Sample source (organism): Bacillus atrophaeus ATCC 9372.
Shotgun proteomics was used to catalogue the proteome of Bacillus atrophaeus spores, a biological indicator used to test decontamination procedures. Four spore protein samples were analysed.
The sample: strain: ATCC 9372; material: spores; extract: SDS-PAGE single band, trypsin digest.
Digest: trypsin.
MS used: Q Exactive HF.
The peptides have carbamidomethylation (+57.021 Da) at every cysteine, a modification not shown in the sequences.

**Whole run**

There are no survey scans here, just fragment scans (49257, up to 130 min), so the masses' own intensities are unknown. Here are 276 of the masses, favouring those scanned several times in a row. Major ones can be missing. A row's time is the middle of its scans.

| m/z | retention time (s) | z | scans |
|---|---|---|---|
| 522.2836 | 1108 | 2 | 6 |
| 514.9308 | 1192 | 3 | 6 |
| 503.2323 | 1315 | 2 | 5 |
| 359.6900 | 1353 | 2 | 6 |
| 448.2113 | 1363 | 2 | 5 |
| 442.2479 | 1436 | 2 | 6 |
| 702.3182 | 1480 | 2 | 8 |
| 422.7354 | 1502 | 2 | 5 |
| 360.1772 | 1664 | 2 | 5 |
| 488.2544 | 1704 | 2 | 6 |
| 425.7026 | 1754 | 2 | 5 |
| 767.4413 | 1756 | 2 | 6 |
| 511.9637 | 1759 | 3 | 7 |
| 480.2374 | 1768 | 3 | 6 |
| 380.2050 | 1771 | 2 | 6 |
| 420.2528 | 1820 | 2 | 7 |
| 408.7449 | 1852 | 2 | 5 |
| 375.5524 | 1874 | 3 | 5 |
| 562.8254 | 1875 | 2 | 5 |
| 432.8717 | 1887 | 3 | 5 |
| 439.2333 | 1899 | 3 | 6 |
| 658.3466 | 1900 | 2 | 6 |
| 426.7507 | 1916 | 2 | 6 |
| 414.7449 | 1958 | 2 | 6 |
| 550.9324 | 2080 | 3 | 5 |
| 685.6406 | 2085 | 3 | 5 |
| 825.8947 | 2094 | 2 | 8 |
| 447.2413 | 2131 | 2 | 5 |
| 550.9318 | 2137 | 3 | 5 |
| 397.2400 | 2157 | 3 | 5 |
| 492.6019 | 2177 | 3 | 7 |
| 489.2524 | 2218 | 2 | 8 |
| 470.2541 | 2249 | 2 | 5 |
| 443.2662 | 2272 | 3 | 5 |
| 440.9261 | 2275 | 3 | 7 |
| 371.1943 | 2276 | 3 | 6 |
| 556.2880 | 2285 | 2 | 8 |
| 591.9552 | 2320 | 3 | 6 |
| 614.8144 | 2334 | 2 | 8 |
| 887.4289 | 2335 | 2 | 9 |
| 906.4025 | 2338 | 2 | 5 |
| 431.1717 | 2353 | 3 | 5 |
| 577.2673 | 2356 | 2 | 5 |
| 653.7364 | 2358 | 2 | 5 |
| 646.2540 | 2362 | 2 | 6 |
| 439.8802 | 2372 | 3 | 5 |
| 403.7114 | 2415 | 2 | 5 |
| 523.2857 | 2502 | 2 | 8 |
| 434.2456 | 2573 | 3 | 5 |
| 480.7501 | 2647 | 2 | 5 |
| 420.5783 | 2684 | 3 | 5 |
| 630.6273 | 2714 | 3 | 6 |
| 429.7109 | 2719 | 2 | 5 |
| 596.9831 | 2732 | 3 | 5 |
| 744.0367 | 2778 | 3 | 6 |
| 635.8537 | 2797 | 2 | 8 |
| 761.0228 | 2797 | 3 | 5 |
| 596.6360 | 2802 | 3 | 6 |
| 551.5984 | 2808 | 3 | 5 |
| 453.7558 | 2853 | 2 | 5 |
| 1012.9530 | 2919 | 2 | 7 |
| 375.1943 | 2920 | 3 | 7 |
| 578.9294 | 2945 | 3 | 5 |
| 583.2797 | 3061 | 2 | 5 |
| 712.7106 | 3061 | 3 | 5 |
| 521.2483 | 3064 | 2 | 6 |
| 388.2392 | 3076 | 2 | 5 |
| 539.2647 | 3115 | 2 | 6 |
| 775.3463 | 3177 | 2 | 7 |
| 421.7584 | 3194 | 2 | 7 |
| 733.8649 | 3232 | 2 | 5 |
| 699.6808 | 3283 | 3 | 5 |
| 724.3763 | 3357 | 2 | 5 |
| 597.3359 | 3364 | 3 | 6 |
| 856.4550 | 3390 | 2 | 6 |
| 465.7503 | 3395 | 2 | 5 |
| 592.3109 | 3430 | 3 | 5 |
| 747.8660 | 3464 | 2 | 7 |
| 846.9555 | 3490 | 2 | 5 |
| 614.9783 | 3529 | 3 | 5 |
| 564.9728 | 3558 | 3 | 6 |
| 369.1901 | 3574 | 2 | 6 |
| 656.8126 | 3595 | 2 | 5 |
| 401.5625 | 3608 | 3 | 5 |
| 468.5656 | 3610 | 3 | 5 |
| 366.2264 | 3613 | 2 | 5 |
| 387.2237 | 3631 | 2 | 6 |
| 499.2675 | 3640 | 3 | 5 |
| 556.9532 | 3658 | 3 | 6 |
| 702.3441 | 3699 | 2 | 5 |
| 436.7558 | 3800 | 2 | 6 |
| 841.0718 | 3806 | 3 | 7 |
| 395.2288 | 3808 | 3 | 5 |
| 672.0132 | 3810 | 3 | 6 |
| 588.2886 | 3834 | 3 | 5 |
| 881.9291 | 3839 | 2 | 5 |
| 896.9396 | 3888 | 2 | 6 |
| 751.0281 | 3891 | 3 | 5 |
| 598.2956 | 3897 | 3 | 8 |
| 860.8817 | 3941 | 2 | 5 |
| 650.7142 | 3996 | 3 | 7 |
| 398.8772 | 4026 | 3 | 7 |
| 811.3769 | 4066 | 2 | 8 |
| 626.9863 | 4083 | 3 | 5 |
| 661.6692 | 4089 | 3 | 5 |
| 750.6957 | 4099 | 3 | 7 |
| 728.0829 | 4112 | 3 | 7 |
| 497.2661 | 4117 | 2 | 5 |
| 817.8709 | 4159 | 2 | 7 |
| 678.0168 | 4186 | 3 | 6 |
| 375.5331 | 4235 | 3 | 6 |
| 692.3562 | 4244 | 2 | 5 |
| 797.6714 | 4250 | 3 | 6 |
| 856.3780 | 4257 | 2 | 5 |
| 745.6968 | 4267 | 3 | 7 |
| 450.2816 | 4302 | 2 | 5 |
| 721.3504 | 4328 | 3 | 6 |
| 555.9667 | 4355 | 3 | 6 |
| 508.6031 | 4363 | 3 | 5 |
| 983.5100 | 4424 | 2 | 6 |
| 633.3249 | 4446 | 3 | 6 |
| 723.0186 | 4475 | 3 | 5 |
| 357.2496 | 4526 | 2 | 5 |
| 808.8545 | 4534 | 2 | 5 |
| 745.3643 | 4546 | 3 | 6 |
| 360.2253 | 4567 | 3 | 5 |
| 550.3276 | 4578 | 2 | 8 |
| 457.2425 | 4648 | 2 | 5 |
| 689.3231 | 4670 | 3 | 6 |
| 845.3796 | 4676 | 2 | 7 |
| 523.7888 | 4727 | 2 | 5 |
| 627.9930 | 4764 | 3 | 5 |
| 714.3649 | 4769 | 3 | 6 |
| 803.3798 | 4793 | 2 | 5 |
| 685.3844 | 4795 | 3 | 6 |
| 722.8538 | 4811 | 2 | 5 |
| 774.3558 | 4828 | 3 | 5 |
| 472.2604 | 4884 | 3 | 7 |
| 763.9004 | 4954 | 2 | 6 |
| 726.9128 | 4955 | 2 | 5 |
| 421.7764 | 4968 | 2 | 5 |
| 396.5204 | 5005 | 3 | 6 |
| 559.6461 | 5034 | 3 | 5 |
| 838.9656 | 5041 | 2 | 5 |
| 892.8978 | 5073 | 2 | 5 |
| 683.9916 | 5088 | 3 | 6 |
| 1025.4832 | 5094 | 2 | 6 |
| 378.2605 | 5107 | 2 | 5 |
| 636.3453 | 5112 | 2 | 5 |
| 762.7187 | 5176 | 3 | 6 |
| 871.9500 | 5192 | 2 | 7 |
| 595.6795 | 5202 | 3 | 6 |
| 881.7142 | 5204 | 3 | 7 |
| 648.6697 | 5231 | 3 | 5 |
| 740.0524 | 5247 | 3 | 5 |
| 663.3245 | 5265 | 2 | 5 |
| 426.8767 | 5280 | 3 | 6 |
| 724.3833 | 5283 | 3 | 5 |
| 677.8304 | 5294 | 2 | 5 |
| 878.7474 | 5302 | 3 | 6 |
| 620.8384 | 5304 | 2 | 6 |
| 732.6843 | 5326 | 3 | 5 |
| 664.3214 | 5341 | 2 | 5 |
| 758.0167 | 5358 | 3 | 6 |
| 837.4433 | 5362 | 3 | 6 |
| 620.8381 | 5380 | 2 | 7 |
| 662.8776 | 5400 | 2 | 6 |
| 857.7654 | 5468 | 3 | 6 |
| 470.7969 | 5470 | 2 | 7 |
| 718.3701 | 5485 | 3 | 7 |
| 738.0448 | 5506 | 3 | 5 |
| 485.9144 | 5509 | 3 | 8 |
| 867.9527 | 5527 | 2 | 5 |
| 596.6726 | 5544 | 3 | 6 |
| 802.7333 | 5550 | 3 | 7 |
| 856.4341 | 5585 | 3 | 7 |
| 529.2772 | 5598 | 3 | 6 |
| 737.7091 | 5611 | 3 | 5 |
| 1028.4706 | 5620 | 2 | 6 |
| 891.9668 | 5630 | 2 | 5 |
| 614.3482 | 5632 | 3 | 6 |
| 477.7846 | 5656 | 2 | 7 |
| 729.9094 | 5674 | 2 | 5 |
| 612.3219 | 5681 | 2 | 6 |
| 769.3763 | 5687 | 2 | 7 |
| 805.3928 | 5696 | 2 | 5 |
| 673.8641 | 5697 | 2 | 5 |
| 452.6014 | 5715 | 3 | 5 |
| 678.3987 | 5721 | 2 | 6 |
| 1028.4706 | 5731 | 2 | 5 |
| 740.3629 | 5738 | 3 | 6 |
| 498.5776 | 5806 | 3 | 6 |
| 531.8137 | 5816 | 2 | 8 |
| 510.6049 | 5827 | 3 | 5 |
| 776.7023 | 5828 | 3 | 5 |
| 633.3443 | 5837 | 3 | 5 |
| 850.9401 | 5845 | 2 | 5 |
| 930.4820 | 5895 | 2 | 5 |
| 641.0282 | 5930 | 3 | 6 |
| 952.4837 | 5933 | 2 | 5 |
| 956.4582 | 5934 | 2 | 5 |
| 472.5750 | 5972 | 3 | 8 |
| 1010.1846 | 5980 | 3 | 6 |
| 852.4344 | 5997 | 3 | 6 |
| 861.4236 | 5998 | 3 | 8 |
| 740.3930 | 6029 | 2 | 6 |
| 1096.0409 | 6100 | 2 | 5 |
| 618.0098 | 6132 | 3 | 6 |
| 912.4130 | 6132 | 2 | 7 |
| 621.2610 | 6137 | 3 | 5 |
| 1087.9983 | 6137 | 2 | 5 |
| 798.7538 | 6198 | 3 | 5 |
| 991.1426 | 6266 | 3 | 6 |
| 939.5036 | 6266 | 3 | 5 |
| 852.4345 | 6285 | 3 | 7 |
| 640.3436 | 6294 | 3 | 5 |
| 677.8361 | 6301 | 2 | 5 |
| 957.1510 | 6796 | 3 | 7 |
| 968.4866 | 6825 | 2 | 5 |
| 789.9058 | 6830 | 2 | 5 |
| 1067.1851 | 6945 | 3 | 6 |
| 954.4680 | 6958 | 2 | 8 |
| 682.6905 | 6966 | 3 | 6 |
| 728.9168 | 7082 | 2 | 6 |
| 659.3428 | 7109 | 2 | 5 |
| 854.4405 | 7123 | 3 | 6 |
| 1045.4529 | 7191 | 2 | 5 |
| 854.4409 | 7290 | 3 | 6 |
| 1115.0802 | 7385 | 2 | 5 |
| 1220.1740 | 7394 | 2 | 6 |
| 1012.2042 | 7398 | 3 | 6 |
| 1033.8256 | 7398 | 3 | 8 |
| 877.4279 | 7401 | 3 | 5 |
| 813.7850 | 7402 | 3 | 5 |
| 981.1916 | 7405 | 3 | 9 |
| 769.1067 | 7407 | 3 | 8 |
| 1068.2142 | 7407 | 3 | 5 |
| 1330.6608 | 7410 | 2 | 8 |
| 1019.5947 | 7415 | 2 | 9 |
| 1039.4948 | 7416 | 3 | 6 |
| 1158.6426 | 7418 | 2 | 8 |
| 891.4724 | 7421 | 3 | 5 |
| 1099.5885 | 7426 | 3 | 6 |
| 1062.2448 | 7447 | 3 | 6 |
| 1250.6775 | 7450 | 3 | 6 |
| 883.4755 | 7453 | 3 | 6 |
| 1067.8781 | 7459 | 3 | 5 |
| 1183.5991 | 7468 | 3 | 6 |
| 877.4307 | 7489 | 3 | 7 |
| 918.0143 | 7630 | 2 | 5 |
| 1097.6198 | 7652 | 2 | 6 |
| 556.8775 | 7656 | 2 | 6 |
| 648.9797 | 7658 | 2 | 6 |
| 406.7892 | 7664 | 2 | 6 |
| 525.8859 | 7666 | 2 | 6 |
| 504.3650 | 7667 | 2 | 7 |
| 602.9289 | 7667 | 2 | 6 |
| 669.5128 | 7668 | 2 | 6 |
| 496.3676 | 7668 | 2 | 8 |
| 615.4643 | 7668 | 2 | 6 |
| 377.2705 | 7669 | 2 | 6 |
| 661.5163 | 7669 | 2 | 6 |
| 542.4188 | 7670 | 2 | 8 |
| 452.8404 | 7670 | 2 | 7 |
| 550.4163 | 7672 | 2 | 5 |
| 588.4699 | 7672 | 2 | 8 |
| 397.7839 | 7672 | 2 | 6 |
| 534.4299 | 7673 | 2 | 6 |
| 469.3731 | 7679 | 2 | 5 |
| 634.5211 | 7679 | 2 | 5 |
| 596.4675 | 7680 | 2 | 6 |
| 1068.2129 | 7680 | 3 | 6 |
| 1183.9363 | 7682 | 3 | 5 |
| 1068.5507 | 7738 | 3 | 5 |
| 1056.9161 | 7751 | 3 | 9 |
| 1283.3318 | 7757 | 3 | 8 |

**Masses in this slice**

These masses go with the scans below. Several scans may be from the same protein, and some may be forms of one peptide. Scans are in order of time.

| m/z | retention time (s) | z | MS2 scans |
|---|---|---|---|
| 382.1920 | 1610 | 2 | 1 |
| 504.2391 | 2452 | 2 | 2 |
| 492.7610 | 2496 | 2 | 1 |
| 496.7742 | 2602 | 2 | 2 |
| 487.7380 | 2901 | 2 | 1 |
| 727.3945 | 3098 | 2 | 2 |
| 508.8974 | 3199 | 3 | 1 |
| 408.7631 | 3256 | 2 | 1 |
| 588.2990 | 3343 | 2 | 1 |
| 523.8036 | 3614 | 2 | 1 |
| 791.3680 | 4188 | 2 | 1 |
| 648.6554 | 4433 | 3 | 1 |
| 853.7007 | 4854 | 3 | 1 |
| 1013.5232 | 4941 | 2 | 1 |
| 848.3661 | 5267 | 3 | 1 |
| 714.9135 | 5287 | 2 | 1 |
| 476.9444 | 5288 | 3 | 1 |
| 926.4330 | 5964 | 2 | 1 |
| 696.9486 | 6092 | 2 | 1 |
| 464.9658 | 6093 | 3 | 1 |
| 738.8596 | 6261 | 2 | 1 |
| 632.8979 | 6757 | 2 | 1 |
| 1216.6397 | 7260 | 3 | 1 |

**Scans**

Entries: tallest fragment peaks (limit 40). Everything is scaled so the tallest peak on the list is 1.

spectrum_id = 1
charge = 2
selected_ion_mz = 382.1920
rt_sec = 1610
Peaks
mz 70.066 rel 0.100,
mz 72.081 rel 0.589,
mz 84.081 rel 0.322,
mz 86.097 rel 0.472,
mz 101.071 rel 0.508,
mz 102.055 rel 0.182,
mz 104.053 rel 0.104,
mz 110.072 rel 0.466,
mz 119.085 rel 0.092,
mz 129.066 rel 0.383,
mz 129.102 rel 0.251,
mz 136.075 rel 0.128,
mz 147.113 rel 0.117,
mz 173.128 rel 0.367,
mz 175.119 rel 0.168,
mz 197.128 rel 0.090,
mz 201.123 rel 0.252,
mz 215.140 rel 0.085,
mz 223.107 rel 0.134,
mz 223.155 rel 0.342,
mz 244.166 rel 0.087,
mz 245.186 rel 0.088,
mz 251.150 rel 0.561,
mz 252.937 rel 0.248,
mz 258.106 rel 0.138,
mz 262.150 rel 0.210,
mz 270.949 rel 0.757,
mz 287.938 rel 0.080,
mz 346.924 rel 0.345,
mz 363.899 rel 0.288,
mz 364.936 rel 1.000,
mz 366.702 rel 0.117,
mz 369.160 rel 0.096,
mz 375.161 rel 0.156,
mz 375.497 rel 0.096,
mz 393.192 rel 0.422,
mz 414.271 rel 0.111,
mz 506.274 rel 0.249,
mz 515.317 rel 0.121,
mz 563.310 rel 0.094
Matched peaks: 86.10 (imm. L/I), 101.07 (a2), 102.06 (imm. E), 104.05 (imm. M), 129.07 (b2), 175.12 (y1), 258.11 (b3), 262.15 (y2), 393.19 (y3), 506.27 (y4)
Top hit: GAEIMSR (confidence 99%)
Protein: GltT (BATR1942_02725, A0ABN3Z761)

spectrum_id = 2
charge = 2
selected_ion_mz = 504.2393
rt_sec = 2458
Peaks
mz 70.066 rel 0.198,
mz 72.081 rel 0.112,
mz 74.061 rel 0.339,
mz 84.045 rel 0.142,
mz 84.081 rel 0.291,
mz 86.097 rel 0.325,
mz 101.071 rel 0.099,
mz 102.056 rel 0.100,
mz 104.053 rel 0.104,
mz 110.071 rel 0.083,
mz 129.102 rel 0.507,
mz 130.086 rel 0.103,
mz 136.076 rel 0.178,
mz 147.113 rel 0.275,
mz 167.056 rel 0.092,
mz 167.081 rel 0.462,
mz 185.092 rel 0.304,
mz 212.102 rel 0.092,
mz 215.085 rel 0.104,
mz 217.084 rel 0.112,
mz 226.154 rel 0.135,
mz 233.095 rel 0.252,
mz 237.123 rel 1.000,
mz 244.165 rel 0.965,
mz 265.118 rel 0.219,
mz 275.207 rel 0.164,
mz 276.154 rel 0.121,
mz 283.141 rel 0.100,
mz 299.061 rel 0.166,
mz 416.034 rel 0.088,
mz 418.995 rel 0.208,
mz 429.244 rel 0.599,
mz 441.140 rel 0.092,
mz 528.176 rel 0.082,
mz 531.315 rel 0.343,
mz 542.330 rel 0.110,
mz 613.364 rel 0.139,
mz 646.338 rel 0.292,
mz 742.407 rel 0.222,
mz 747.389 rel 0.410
Matched peaks: 70.07 (imm. P), 74.06 (imm. T), 84.05 (imm. E-H2O), 84.08 (imm. K-NH3), 86.10 (imm. L/I), 102.06 (a1), 104.05 (imm. M), 129.10 (y1-H2O), 130.09 (y1-NH3), 147.11 (y1), 226.15 (y2-H2O), 233.10 (a2), 244.17 (y2), 531.32 (y5), 646.34 (y6), 747.39 (y7)
Top hit: EMTDSSLPK (confidence 99%)
Protein: Chromosomal replication initiator protein DnaA (dnaA, A0ABM5M3N5)

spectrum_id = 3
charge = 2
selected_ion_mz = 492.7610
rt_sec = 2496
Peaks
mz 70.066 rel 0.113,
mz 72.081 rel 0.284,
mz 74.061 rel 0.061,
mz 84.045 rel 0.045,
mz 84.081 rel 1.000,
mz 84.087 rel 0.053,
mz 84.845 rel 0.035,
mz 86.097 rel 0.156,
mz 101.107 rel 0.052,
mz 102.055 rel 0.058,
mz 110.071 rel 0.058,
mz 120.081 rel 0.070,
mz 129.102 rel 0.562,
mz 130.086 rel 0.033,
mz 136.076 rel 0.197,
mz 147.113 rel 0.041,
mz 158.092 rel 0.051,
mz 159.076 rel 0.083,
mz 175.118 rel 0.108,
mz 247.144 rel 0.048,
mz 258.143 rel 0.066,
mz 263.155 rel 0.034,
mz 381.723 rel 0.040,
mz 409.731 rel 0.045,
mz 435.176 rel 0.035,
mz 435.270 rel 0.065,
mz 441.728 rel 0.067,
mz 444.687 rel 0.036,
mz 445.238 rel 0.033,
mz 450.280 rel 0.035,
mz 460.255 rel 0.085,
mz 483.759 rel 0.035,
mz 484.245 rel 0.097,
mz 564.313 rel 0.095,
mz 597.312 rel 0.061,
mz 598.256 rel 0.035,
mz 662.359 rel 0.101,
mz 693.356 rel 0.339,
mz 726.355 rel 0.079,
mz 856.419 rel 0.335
Matched peaks: 84.05 (imm. E-H2O), 84.08 (imm. K-NH3), 86.10 (imm. L/I), 101.11 (a1), 102.06 (imm. E), 120.08 (imm. F), 136.08 (imm. Y), 158.09 (y1-NH3), 175.12 (y1), 435.27 (y3), 483.76 (prec-H2O²⁺), 484.25 (prec-NH3²⁺), 564.31 (y4), 693.36 (y5), 856.42 (y6)
Top hit: KYEEFIR (confidence 99%)
Protein: Ribosomal RNA small subunit methyltransferase I (rsmI, A0ABM5M381)

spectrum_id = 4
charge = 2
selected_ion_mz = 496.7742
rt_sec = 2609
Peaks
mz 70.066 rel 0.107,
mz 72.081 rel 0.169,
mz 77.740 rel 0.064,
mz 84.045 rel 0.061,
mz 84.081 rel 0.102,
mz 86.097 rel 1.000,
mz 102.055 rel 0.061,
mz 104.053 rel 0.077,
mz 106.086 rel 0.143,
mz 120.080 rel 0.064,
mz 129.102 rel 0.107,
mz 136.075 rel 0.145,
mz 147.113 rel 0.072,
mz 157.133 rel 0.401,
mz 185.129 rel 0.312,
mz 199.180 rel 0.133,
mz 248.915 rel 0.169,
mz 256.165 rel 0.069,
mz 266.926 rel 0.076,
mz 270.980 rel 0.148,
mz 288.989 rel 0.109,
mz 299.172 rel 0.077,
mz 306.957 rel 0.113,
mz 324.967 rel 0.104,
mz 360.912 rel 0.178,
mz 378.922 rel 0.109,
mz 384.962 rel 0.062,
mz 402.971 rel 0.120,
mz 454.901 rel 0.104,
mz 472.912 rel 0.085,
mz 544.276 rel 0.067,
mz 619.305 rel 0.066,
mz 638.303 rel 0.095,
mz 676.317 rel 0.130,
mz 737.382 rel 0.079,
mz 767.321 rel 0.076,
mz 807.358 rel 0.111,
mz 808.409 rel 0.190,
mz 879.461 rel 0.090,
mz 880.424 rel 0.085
Matched peaks: 72.08 (imm. V), 84.05 (imm. E-H2O), 84.08 (imm. K-NH3), 86.10 (imm. L/I), 102.06 (imm. E), 129.10 (y1-H2O), 136.08 (imm. Y), 147.11 (y1), 157.13 (a2), 185.13 (b2), 256.17 (b3), 299.17 (int(AVQ)), 638.30 (y5), 737.38 (y6), 808.41 (y7), 879.46 (y8)
Top hit: LAAVQYAEK (confidence 99%)
Protein: YhbB (BATR1942_02055, A0ABM5LU77)

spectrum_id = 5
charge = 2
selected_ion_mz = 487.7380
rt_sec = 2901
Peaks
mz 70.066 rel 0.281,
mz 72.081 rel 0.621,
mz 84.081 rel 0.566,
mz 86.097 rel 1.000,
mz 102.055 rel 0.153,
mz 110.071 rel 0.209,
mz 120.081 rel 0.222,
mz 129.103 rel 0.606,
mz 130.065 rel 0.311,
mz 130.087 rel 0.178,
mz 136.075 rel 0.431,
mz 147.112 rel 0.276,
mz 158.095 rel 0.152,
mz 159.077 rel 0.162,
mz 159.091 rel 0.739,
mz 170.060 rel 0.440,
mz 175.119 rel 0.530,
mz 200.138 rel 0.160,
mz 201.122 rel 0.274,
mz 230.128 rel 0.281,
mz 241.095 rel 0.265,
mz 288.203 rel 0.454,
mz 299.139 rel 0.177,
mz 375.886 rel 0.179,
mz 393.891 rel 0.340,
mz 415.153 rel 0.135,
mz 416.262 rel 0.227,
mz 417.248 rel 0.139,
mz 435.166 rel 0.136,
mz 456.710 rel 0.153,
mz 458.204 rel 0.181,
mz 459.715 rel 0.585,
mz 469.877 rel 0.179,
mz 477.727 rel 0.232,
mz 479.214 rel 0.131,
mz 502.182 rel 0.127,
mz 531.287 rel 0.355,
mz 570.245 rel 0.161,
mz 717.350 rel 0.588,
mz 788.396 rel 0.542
Matched peaks: 86.10 (imm. L/I), 102.06 (imm. E), 158.10 (y1-NH3), 159.09 (imm. W), 175.12 (y1), 230.13 (a2), 288.20 (y2), 416.26 (y3), 531.29 (y4), 717.35 (y6), 788.40 (y7)
Top hit: WAGEDQIR (confidence 99%)
Protein: Ribosomal RNA small subunit methyltransferase I (rsmI, A0ABM5M381)

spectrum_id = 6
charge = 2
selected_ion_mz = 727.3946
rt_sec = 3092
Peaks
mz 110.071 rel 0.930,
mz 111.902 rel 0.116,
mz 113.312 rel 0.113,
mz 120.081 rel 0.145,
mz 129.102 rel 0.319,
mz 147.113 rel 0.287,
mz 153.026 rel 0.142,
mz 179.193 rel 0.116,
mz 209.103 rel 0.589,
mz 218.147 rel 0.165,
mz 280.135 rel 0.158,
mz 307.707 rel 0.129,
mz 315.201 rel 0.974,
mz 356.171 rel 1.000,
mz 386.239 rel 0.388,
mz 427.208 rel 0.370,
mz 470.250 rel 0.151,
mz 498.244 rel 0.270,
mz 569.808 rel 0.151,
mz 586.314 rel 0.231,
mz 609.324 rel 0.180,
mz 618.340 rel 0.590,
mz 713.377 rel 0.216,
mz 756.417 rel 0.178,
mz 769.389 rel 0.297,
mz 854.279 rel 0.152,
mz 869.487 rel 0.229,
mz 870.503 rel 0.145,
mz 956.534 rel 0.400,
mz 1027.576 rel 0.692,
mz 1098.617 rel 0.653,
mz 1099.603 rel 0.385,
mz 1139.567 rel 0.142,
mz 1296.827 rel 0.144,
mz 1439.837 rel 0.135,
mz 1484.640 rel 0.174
Matched peaks: 110.07 (imm. H), 120.08 (imm. F), 129.10 (y1-H2O), 147.11 (y1), 209.10 (int(AH)), 218.15 (y2), 315.20 (y3), 356.17 (b3), 386.24 (y4), 427.21 (b4), 470.25 (b10²⁺), 498.24 (b5), 586.31 (y6), 609.32 (y13-H2O²⁺), 618.34 (y13²⁺), 756.42 (y8), 769.39 (b8), 956.53 (y10), 1027.58 (y11), 1098.62 (y12), 1139.57 (b12)
Top hit: FAHAASLAVAEAPAK (confidence 99%)
Protein: Chromosomal replication initiator protein DnaA (dnaA, A0ABM5M3N5)

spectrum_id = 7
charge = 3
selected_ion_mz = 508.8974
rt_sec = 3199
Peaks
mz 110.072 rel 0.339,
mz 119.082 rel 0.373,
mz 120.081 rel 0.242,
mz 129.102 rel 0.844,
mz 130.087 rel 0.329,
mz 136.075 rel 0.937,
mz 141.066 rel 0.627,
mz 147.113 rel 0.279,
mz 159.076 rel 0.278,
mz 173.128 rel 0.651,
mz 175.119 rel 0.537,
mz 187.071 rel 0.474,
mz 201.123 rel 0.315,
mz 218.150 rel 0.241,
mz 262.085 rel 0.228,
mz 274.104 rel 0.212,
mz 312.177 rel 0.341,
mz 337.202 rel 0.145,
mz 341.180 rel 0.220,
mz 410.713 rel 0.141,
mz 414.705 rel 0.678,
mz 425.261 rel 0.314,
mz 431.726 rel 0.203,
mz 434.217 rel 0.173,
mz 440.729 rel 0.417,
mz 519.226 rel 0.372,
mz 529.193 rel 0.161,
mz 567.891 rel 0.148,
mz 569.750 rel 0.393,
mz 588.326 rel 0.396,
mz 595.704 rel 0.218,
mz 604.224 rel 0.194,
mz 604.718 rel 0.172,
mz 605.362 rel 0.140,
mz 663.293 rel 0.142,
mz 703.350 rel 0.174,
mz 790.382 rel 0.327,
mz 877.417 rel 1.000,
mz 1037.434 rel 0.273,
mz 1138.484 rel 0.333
Matched peaks: 110.07 (imm. H), 136.08 (imm. Y), 159.08 (a2), 173.13 (int(SI-CO)), 175.12 (y1), 187.07 (b2), 201.12 (int(SI)), 262.09 (int(TC)), 274.10 (b3), 312.18 (y2), 425.26 (y3), 519.23 (y8²⁺), 569.75 (y9²⁺), 588.33 (y4), 703.35 (y5), 790.38 (y6), 877.42 (y7), 1037.43 (y8), 1138.48 (y9)
Top hit: ADSITCSSDYLHR (confidence 99%)
Protein: Glycosyltransferase (BATR1942_15665, A0ABM5M1T8)

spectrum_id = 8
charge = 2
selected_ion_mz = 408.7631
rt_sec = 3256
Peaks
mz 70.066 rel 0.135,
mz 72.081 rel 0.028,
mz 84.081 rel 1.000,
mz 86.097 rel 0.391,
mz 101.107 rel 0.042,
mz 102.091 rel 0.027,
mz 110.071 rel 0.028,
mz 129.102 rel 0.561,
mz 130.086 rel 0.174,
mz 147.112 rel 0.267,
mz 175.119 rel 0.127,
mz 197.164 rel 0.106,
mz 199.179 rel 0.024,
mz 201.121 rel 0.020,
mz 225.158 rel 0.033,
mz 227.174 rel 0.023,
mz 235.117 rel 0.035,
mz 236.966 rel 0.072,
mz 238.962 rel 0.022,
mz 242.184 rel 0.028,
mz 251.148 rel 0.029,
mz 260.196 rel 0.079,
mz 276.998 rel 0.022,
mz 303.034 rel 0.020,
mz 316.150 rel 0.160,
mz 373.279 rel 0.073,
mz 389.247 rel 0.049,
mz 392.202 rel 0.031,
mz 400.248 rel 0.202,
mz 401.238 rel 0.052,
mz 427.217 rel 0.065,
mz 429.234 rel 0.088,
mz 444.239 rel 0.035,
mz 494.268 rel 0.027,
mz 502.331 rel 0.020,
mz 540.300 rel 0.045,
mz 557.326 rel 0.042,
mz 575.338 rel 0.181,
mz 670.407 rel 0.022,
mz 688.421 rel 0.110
Matched peaks: 84.08 (imm. K-NH3), 86.10 (imm. L/I), 101.11 (a1), 129.10 (y1-H2O), 130.09 (y1-NH3), 147.11 (y1), 225.16 (b2-NH3), 242.18 (b2), 260.20 (y2), 316.15 (int(LSD)), 373.28 (y3), 400.25 (prec-NH3²⁺), 427.22 (b4-NH3), 429.23 (int(LSDL)), 444.24 (b4), 540.30 (b5-NH3), 557.33 (b5), 575.34 (y5), 670.41 (b6), 688.42 (y6)
Top hit: KLSDLLK (confidence 99%)
Protein: UPF0354 protein BATR1942_12720 (BATR1942_12720, A0ABN3ZEP5)

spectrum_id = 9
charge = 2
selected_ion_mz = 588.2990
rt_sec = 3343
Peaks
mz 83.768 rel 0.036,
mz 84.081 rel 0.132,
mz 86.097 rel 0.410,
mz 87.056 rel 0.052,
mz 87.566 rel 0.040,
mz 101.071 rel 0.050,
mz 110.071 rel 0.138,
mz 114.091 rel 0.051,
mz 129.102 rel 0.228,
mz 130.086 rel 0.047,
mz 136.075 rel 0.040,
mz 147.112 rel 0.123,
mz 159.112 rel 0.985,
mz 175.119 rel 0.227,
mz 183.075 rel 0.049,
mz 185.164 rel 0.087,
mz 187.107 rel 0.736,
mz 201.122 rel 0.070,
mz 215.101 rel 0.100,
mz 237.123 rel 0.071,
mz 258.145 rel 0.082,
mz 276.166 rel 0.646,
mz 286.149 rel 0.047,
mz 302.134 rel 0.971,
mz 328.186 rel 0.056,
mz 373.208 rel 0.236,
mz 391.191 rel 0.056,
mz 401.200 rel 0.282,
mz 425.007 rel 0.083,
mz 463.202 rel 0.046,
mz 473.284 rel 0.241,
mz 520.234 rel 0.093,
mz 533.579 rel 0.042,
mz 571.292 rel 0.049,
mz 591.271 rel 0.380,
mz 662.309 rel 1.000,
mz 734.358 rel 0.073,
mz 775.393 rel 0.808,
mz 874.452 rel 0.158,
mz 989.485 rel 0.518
Matched peaks: 86.10 (imm. L/I), 159.11 (a2), 175.12 (y1), 187.11 (b2), 215.10 (int(VD)), 276.17 (y2), 302.13 (b3), 328.19 (int(DVI)), 373.21 (a4), 391.19 (y3), 401.20 (b4), 520.23 (y4), 591.27 (y5), 662.31 (y6), 775.39 (y7), 874.45 (y8), 989.49 (y9)
Top hit: SVDVIAAEDTR (confidence 99%)
Protein: Ribosomal RNA small subunit methyltransferase I (rsmI, A0ABM5M381)

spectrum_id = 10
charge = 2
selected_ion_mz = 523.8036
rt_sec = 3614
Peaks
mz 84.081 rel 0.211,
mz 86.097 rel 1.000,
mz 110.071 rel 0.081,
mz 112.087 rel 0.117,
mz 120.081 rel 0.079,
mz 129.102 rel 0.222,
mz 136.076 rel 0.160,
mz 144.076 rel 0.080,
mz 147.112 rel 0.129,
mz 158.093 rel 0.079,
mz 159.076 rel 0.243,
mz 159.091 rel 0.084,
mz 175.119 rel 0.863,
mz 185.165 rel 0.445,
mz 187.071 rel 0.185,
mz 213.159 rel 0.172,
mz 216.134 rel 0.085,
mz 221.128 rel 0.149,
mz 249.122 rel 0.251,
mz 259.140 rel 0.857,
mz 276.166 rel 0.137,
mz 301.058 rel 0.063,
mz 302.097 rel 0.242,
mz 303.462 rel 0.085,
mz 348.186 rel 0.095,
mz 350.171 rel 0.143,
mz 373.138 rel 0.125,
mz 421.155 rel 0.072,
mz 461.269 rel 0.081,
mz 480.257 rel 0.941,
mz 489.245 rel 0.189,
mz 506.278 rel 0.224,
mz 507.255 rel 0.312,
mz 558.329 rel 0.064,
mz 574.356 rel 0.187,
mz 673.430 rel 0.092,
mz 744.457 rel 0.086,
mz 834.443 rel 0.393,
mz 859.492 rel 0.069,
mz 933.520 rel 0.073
Matched peaks: 84.08 (imm. K-NH3), 86.10 (imm. L/I), 120.08 (imm. F), 129.10 (y1-H2O), 147.11 (y1), 185.17 (a2), 213.16 (b2), 834.44 (y7), 933.52 (y8)
Top hit: IVGQQFNIK (confidence 90%)
Protein: Chromosomal replication initiator protein DnaA (dnaA, A0ABM5M3N5)
Apparently also in the isolation window: DADAVILNSK (2+, m/z 523.28): 187.07 (b2), 302.10 (b3), 348.19 (y3), 373.14 (b4), 461.27 (y4), 574.36 (y5), 744.46 (y7), 859.49 (y8)

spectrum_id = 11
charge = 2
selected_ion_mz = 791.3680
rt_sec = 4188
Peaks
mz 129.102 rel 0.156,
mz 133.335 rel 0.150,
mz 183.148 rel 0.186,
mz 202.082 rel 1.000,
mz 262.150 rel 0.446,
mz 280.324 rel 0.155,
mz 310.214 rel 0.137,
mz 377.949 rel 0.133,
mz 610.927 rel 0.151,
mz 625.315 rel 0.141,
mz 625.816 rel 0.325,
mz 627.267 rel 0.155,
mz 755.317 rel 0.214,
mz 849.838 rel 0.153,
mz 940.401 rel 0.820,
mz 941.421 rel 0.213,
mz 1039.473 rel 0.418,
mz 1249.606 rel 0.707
Matched peaks: 202.08 (b2), 262.15 (y2), 625.32 (y11²⁺), 627.27 (y5), 755.32 (y6), 940.40 (y8), 1039.47 (y9), 1249.61 (y11)
Top hit: SNMPLVNAQSYDSR (confidence 90%)
Protein: YhbB (BATR1942_02055, A0ABM5LU77)

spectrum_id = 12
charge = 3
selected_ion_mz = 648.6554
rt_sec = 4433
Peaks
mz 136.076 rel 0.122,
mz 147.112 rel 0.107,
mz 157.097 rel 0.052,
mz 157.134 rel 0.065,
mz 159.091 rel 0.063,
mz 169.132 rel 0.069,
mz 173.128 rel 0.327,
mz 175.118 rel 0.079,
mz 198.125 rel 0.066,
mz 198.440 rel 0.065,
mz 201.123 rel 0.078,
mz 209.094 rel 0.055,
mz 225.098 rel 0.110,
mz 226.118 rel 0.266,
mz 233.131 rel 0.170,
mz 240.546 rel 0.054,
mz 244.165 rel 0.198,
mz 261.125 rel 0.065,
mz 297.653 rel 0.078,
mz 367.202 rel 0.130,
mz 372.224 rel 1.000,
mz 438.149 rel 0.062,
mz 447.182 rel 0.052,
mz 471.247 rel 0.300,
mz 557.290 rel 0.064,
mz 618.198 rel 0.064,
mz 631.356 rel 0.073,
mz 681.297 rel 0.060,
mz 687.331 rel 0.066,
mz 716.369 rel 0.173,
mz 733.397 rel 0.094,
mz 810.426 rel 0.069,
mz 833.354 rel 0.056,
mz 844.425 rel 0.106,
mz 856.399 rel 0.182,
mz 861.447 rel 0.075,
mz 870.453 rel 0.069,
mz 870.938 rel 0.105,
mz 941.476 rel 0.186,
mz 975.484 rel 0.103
Matched peaks: 147.11 (y1), 244.17 (y2), 447.18 (int(PSDF)), 471.25 (y8²⁺), 557.29 (b5), 716.37 (y6), 844.43 (y7), 856.40 (b8), 941.48 (y8)
Top hit: VAKEEPSDFPQNMLNPK (confidence 90%)
Protein: Chromosomal replication initiator protein DnaA (dnaA, A0ABM5M3N5)

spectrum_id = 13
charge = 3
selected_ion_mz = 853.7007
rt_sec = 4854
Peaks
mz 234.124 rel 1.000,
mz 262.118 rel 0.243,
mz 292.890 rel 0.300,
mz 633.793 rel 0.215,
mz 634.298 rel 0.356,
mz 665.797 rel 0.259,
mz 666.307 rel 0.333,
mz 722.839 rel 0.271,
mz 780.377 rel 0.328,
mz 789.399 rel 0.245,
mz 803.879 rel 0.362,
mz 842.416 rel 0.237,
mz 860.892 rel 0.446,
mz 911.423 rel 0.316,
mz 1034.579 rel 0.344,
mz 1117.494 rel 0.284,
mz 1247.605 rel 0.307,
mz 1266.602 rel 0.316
Matched peaks: 234.12 (a2), 262.12 (b2), 634.30 (y6), 665.80 (y12²⁺), 803.88 (y14²⁺), 860.89 (y15²⁺), 911.42 (y16²⁺), 1266.60 (y12-CH4SO)
Top hit: NFSDNCTNYISQCLHAGSAPM(ox)R (confidence 90%)
Protein: YhbB (BATR1942_02055, A0ABM5LU77)

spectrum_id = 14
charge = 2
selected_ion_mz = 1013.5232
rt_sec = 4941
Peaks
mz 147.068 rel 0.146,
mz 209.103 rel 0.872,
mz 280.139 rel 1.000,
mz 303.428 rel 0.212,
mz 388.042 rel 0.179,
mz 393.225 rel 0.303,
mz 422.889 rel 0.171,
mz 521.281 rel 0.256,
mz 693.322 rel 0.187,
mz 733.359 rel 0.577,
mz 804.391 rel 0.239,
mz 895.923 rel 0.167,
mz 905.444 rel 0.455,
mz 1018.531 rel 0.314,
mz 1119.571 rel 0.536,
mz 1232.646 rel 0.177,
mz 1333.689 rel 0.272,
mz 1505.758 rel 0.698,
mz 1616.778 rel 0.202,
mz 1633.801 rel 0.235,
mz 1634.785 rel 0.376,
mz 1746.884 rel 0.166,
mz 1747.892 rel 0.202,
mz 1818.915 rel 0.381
Matched peaks: 209.10 (b2), 280.14 (b3), 393.23 (b4), 521.28 (b5), 693.32 (b7), 733.36 (y6), 804.39 (y7), 905.44 (y8), 1018.53 (y9), 1119.57 (y10), 1232.65 (y11), 1333.69 (y12), 1505.76 (y14), 1616.78 (b16-NH3), 1633.80 (b16), 1746.88 (y16), 1747.89 (y16+i)
Top hit: AHALQGDTLTITAPNEFAR (confidence 99%)
Protein: Chromosomal replication initiator protein DnaA (dnaA, A0ABM5M3N5)

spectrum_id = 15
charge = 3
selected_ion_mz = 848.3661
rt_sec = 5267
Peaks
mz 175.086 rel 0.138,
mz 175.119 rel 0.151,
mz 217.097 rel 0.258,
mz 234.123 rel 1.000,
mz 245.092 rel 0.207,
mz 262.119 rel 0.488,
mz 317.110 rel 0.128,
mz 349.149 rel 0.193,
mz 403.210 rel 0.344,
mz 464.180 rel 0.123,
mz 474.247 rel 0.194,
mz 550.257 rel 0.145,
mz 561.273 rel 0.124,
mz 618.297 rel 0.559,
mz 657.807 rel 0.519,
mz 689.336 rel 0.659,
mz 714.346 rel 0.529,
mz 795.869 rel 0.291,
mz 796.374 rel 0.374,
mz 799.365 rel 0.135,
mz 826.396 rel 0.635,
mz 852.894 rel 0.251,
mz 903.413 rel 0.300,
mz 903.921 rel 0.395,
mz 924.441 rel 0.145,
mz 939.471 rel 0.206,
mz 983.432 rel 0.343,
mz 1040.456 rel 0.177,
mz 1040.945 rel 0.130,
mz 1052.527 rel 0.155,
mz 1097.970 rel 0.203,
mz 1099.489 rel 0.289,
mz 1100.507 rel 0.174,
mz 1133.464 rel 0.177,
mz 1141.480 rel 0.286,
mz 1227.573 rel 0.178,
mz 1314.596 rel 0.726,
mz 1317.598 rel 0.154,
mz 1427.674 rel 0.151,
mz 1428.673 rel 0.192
Compared with scan 13, the neutral mass is about 16.00 Da lighter. Shared peaks include scan 13's b2. Moved by the same mass, divided by the ion's charge: that scan's y6 to 618.30, y12²⁺ to 657.81, y14²⁺ to 795.87, y15²⁺ to 852.89, y16²⁺ to 903.41.
Matched peaks: 175.12 (y1), 234.12 (a2), 245.09 (b2-NH3), 262.12 (b2), 317.11 (int(SDN)), 349.15 (b3), 403.21 (y3), 464.18 (b4), 474.25 (y4), 550.26 (y10²⁺), 561.27 (y5), 618.30 (y6), 657.81 (y12²⁺), 689.34 (y7), 714.35 (y13²⁺), 795.87 (y14²⁺), 796.37 (y14²⁺+i), 826.40 (y8), 852.89 (y15²⁺), 903.41 (y16²⁺), 903.92 (y16²⁺+i), 939.47 (y9), 983.43 (y17²⁺), 1040.46 (y18²⁺), 1097.97 (y19²⁺), 1099.49 (y10), 1141.48 (y20²⁺), 1227.57 (y11), 1314.60 (y12), 1427.67 (y13), 1428.67 (y13+i)
Top hit: NFSDNCTNYISQCLHAGSAPMR (confidence 99%)
Protein: YhbB (BATR1942_02055, A0ABM5LU77)

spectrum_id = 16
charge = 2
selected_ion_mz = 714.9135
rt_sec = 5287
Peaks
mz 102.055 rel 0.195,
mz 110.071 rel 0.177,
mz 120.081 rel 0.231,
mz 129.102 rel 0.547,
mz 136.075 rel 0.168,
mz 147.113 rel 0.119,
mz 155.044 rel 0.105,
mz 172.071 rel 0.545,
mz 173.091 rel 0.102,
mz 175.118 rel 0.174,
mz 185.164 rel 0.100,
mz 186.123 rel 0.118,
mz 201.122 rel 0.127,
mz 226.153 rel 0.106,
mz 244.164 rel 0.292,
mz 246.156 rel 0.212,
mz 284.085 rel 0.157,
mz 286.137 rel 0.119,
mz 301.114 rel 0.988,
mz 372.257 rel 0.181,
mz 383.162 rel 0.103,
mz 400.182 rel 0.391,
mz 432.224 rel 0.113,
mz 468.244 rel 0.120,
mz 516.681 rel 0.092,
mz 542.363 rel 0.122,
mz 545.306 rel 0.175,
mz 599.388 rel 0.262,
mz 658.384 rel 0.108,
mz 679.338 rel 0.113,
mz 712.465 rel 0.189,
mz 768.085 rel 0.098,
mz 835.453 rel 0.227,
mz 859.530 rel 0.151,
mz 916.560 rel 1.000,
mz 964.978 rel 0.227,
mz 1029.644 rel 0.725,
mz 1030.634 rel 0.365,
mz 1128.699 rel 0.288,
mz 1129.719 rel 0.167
Matched peaks: 102.06 (imm. E), 120.08 (imm. F), 129.10 (y1-H2O), 147.11 (y1), 155.04 (b2-NH3), 172.07 (b2), 226.15 (y2-H2O), 244.16 (y2), 284.09 (b3-NH3), 286.14 (int(GEV)), 301.11 (b3), 372.26 (y3), 400.18 (b4), 542.36 (y5), 599.39 (y6), 712.47 (y7), 859.53 (y8), 916.56 (y9), 1029.64 (y10), 1128.70 (y11)
Top hit: NGEVLGFIGGIKPK (confidence 99%)
Protein: Glycosyltransferase (BATR1942_15665, A0ABM5M1T8)

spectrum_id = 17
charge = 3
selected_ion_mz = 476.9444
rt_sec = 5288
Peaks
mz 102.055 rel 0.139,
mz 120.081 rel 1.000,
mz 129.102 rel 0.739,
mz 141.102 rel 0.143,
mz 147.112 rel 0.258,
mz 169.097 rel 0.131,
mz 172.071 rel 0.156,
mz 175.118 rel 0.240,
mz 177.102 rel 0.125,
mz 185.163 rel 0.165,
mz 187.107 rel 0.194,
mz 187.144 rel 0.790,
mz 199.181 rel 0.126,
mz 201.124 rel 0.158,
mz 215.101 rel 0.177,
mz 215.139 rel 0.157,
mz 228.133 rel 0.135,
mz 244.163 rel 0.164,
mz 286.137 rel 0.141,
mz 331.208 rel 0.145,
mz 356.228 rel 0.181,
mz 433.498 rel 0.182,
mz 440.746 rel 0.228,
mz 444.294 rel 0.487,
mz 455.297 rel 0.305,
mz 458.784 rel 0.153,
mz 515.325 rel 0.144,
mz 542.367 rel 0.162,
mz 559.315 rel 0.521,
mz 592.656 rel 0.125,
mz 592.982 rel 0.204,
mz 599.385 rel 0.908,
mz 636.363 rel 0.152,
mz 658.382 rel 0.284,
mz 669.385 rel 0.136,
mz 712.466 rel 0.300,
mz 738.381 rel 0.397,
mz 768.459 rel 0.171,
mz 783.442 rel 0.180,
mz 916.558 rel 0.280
The same neutral mass as scan 16, in a different charge state and at about the same time. The peaks in common include that scan's b2, y1, y2, y5, y6, y7 and y9.
Matched peaks: 102.06 (imm. E), 120.08 (imm. F), 129.10 (y1-H2O), 147.11 (y1), 172.07 (b2), 228.13 (int(IGG)), 244.16 (y2), 286.14 (int(GEV)), 356.23 (int(GGIK)), 458.78 (y9²⁺), 515.33 (y10²⁺), 542.37 (y5), 599.39 (y6), 712.47 (y7), 916.56 (y9)
Top hit: NGEVLGFIGGIKPK (confidence 99%)
Protein: Glycosyltransferase (BATR1942_15665, A0ABM5M1T8)

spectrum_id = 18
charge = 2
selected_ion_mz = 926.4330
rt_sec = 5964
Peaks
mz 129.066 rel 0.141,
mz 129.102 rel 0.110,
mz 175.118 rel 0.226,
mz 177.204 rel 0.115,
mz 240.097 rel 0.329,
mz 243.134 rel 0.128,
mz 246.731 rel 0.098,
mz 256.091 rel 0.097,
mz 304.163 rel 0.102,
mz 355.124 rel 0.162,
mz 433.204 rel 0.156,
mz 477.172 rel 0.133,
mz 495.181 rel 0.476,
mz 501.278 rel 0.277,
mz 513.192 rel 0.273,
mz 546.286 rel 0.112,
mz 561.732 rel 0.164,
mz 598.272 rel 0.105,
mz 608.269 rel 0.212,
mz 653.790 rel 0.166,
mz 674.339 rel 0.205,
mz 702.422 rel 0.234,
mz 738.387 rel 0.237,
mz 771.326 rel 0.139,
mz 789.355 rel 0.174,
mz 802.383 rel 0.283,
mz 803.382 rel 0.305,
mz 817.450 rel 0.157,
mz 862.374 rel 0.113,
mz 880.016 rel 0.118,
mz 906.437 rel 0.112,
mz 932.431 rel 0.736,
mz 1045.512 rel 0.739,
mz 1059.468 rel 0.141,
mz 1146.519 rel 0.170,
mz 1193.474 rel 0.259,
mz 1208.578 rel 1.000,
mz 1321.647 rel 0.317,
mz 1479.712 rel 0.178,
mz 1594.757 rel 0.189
Matched peaks: 175.12 (y1), 240.10 (b2-H2O), 243.13 (int(IE)), 304.16 (y2), 355.12 (b3-H2O), 433.20 (y3), 513.19 (b5-H2O), 546.29 (y4), 674.34 (y5), 803.38 (y6), 932.43 (y7), 1045.51 (y8), 1208.58 (y9), 1321.65 (y10), 1479.71 (y12), 1594.76 (y13)
Top hit: EQDGTLYIEEQIEER (confidence 99%)
Protein: YhbB (BATR1942_02055, A0ABM5LU77)

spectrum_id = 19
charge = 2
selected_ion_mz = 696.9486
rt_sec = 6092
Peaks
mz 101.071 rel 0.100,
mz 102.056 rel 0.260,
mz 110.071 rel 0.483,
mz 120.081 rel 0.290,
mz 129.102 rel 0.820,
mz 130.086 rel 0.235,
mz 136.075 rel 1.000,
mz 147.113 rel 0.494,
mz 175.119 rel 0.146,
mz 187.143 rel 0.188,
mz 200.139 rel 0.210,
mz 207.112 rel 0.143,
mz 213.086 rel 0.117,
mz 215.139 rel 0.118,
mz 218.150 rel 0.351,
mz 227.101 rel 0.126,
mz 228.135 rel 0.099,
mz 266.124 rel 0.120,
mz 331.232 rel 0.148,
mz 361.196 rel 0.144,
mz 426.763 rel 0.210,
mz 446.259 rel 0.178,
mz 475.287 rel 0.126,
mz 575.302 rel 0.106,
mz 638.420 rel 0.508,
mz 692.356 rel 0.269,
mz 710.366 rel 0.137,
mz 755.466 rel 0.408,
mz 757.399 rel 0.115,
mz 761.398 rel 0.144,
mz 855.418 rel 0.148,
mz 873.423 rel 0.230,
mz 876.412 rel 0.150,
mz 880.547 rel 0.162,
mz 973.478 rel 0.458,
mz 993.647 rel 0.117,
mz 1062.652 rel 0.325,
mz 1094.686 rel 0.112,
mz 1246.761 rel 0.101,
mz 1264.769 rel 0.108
Matched peaks: 102.06 (imm. E), 129.10 (y1-H2O), 130.09 (y1-NH3), 147.11 (y1), 200.14 (y2-H2O), 218.15 (y2), 331.23 (y3), 426.76 (b8²⁺), 475.29 (b9²⁺), 638.42 (y6), 755.47 (b7), 880.55 (y8), 1062.65 (b10), 1094.69 (y10), 1246.76 (b12), 1264.77 (y12)
Top hit: KGITLELPPIIAK (confidence 99%)
Protein: UPF0354 protein BATR1942_12720 (BATR1942_12720, A0ABN3ZEP5)

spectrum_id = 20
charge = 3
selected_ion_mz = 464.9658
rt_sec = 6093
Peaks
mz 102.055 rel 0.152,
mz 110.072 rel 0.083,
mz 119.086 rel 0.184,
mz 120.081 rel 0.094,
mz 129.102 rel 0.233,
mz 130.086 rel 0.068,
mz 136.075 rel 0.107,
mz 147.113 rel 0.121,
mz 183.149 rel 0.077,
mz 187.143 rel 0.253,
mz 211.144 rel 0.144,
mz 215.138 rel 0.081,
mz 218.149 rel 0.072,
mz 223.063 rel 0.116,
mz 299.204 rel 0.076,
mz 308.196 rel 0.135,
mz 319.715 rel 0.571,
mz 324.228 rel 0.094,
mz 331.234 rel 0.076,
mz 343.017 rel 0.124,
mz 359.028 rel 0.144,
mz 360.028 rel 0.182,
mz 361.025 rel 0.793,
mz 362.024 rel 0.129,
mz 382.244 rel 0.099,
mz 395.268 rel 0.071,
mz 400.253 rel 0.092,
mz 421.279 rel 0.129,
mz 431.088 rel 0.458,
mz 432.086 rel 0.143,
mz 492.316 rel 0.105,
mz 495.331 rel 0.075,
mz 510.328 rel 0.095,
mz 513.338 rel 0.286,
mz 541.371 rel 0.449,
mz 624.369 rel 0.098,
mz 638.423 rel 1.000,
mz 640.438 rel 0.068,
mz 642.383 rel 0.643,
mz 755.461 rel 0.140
The same neutral mass as scan 19, in a different charge state and at about the same time. The peaks in common include that scan's b7, y1, y2, y3 and y6.
Matched peaks: 102.06 (imm. E), 129.10 (y1-H2O), 130.09 (y1-NH3), 147.11 (y1), 183.15 (int(LP-CO)), 187.14 (int(IT-CO)), 211.14 (int(LP)), 215.14 (int(IT)), 218.15 (y2), 299.20 (b3), 308.20 (int(LPP)), 319.72 (y6²⁺), 324.23 (int(PII)), 331.23 (y3), 382.24 (b4-H2O), 400.25 (b4), 421.28 (int(LPPI)), 492.32 (int(PPIIA)), 495.33 (b5-H2O), 513.34 (b5), 541.37 (y5), 624.37 (b6-H2O), 638.42 (y6), 642.38 (b6), 755.46 (b7)
Top hit: KGITLELPPIIAK (confidence 99%)
Protein: UPF0354 protein BATR1942_12720 (BATR1942_12720, A0ABN3ZEP5)

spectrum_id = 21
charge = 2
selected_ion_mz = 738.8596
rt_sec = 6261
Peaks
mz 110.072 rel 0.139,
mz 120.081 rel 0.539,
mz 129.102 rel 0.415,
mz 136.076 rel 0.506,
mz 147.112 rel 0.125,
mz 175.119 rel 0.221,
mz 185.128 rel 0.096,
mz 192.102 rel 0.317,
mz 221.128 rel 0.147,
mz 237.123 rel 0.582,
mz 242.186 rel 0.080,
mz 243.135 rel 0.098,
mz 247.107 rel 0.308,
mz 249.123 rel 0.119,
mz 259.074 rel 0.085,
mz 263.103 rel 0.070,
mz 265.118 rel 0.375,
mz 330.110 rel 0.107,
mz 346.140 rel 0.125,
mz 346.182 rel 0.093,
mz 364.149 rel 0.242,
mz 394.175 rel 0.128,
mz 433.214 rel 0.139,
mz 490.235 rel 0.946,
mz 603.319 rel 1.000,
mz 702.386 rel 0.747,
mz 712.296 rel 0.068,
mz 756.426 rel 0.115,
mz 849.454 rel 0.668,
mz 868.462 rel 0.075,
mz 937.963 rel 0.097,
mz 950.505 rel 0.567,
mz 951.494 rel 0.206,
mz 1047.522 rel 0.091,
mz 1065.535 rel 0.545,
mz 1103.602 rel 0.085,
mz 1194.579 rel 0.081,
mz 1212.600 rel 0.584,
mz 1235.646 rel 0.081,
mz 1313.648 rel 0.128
Matched peaks: 120.08 (imm. F), 136.08 (imm. Y), 175.12 (y1), 221.13 (int(TF-CO)), 237.12 (a2), 247.11 (b2-H2O), 249.12 (int(TF)), 263.10 (int(FD)), 265.12 (b2), 346.14 (int(TFD-H2O)), 346.18 (y3), 364.15 (int(TFD)), 394.18 (b3-H2O), 433.21 (y4), 490.24 (y5), 603.32 (y6), 702.39 (y7), 849.45 (y8), 950.51 (y9), 1047.52 (y10-H2O), 1065.54 (y10), 1194.58 (y11-H2O), 1212.60 (y11), 1313.65 (y12)
Top hit: YTFDTFVIGSGNR (confidence 99%)
Protein: Chromosomal replication initiator protein DnaA (dnaA, A0ABM5M3N5)

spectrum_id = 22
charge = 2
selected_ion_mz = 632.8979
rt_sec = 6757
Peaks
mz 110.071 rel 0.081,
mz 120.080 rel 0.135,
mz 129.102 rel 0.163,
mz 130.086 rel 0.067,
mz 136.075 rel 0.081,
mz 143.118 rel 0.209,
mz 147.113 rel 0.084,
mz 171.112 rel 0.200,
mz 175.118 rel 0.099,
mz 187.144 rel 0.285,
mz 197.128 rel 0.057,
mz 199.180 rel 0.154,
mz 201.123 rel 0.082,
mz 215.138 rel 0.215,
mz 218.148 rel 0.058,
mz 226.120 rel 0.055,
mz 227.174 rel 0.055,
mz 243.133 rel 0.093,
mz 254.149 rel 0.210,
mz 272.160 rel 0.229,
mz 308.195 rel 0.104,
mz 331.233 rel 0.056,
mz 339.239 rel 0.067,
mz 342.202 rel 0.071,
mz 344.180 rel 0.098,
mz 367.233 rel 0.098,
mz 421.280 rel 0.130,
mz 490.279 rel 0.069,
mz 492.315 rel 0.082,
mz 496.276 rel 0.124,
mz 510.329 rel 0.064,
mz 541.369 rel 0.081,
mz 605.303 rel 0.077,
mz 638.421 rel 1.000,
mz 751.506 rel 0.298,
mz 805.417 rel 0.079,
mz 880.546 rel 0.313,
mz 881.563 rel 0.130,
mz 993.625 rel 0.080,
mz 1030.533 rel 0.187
Compared with scan 20, the neutral mass is about 128.09 Da lighter. Shared peaks include scan 20's y1, y2, y3, y5 and y6. Moved by the same mass: that scan's b3 to 171.11 (b2 here), b4 to 272.16 (b3 here).
Matched peaks: 129.10 (y1-H2O), 130.09 (y1-NH3), 143.12 (a2), 147.11 (y1), 171.11 (b2), 187.14 (int(IT-CO)), 197.13 (int(IT-H2O)), 199.18 (int(II-CO)), 201.12 (y2-NH3), 215.14 (int(IT)), 218.15 (y2), 227.17 (int(II)), 243.13 (int(LE)), 254.15 (b3-H2O), 272.16 (b3), 308.20 (int(LPP)), 331.23 (y3), 344.18 (int(TLE)), 367.23 (b4-H2O), 421.28 (int(LPPI)), 492.32 (int(PPIIA)), 496.28 (b5-H2O), 541.37 (y5), 638.42 (y6), 751.51 (y7), 880.55 (y8), 993.63 (y9)
Top hit: GITLELPPIIAK (confidence 99%)
Protein: UPF0354 protein BATR1942_12720 (BATR1942_12720, A0ABN3ZEP5)

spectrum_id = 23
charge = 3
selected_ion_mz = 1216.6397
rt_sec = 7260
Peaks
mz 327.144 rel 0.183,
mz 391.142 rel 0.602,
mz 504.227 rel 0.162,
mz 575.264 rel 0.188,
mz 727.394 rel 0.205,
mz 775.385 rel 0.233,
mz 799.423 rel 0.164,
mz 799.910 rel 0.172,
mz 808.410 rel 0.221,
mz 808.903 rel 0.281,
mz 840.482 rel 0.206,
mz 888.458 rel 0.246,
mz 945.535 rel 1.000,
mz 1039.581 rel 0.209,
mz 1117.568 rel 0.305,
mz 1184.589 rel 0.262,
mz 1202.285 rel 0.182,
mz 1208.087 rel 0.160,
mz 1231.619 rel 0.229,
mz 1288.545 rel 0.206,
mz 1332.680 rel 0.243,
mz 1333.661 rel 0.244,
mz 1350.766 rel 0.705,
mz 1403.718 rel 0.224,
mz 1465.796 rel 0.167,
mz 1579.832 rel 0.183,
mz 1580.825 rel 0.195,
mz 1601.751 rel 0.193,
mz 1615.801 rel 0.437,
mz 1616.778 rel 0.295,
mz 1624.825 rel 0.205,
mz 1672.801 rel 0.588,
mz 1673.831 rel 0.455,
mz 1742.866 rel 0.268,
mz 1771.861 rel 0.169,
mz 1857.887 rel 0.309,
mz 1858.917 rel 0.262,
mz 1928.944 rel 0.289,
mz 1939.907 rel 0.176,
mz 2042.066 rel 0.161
Matched peaks: 727.39 (b7), 799.42 (b14-NH3²⁺), 808.41 (y15²⁺), 840.48 (b8), 945.54 (y8), 1117.57 (y10), 1231.62 (y11), 1332.68 (y12), 1403.72 (y13), 1615.80 (y15), 1672.80 (y16), 1771.86 (y17)
Top hit: LIEQTAAIKPDWTFLFVGPDATNGDPAFQELLK at M+2 (confidence 90%)
Protein: Glycosyltransferase (BATR1942_15665, A0ABM5M1T8)

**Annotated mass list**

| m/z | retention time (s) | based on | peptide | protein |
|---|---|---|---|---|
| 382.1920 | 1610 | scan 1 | GAEIMSR | GltT (A0ABN3Z761) |
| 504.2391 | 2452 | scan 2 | EMTDSSLPK | dnaA |
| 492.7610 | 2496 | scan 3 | KYEEFIR | rsmI |
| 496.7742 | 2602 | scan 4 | LAAVQYAEK | YhbB (A0ABM5LU77) |
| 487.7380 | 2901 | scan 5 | WAGEDQIR | rsmI |
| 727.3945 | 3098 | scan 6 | FAHAASLAVAEAPAK | dnaA |
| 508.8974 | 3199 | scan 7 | ADSITCSSDYLHR | Glycosyltransferase (A0ABM5M1T8) |
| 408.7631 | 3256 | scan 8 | KLSDLLK | UPF0354 protein BATR1942_12720 (A0ABN3ZEP5) |
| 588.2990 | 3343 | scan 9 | SVDVIAAEDTR | rsmI |
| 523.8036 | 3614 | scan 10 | IVGQQFNIK | dnaA |
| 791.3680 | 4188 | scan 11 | SNMPLVNAQSYDSR | YhbB (A0ABM5LU77) |
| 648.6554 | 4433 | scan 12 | VAKEEPSDFPQNMLNPK | dnaA |
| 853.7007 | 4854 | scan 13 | NFSDNCTNYISQCLHAGSAPM(ox)R | YhbB (A0ABM5LU77) |
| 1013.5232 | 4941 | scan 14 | AHALQGDTLTITAPNEFAR | dnaA |
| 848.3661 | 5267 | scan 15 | NFSDNCTNYISQCLHAGSAPMR | YhbB (A0ABM5LU77) |
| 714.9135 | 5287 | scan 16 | NGEVLGFIGGIKPK | Glycosyltransferase (A0ABM5M1T8) |
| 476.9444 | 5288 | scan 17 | NGEVLGFIGGIKPK | Glycosyltransferase (A0ABM5M1T8) |
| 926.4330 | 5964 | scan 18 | EQDGTLYIEEQIEER | YhbB (A0ABM5LU77) |
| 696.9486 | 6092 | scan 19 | KGITLELPPIIAK | UPF0354 protein BATR1942_12720 (A0ABN3ZEP5) |
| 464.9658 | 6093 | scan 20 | KGITLELPPIIAK | UPF0354 protein BATR1942_12720 (A0ABN3ZEP5) |
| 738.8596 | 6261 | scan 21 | YTFDTFVIGSGNR | dnaA |
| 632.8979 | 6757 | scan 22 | GITLELPPIIAK | UPF0354 protein BATR1942_12720 (A0ABN3ZEP5) |
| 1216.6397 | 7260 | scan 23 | LIEQTAAIKPDWTFLFVGPDATNGDPAFQELLK at M+2 | Glycosyltransferase (A0ABM5M1T8) |

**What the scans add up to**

- Scans 2, 6, 10, 12, 14 and 21: 6 peptides of Chromosomal replication initiator protein DnaA (dnaA, A0ABM5M3N5). These scans cover residues 33-51, 98-142, 362-370 and 396-404 of its 446 residues.
- Scans 3, 5 and 9: 3 peptides of Ribosomal RNA small subunit methyltransferase I (rsmI, A0ABM5M381). These scans cover residues 35-45, 198-204 and 213-220 of its 287 residues.
- Scans 4, 11, 13, 15 and 18: 4 peptides of YhbB (BATR1942_02055, A0ABM5LU77). These scans cover residues 99-113, 161-169, 180-201 and 277-290 of its 320 residues.
- Scans 7, 16, 17 and 23: 3 peptides of Glycosyltransferase (BATR1942_15665, A0ABM5M1T8). These scans cover residues 168-180, 221-234 and 239-271 of its 398 residues.
- Scans 8, 19, 20 and 22: 3 peptides of UPF0354 protein BATR1942_12720 (BATR1942_12720, A0ABN3ZEP5). These scans cover residues 7-13 and 41-53 of its 269 residues.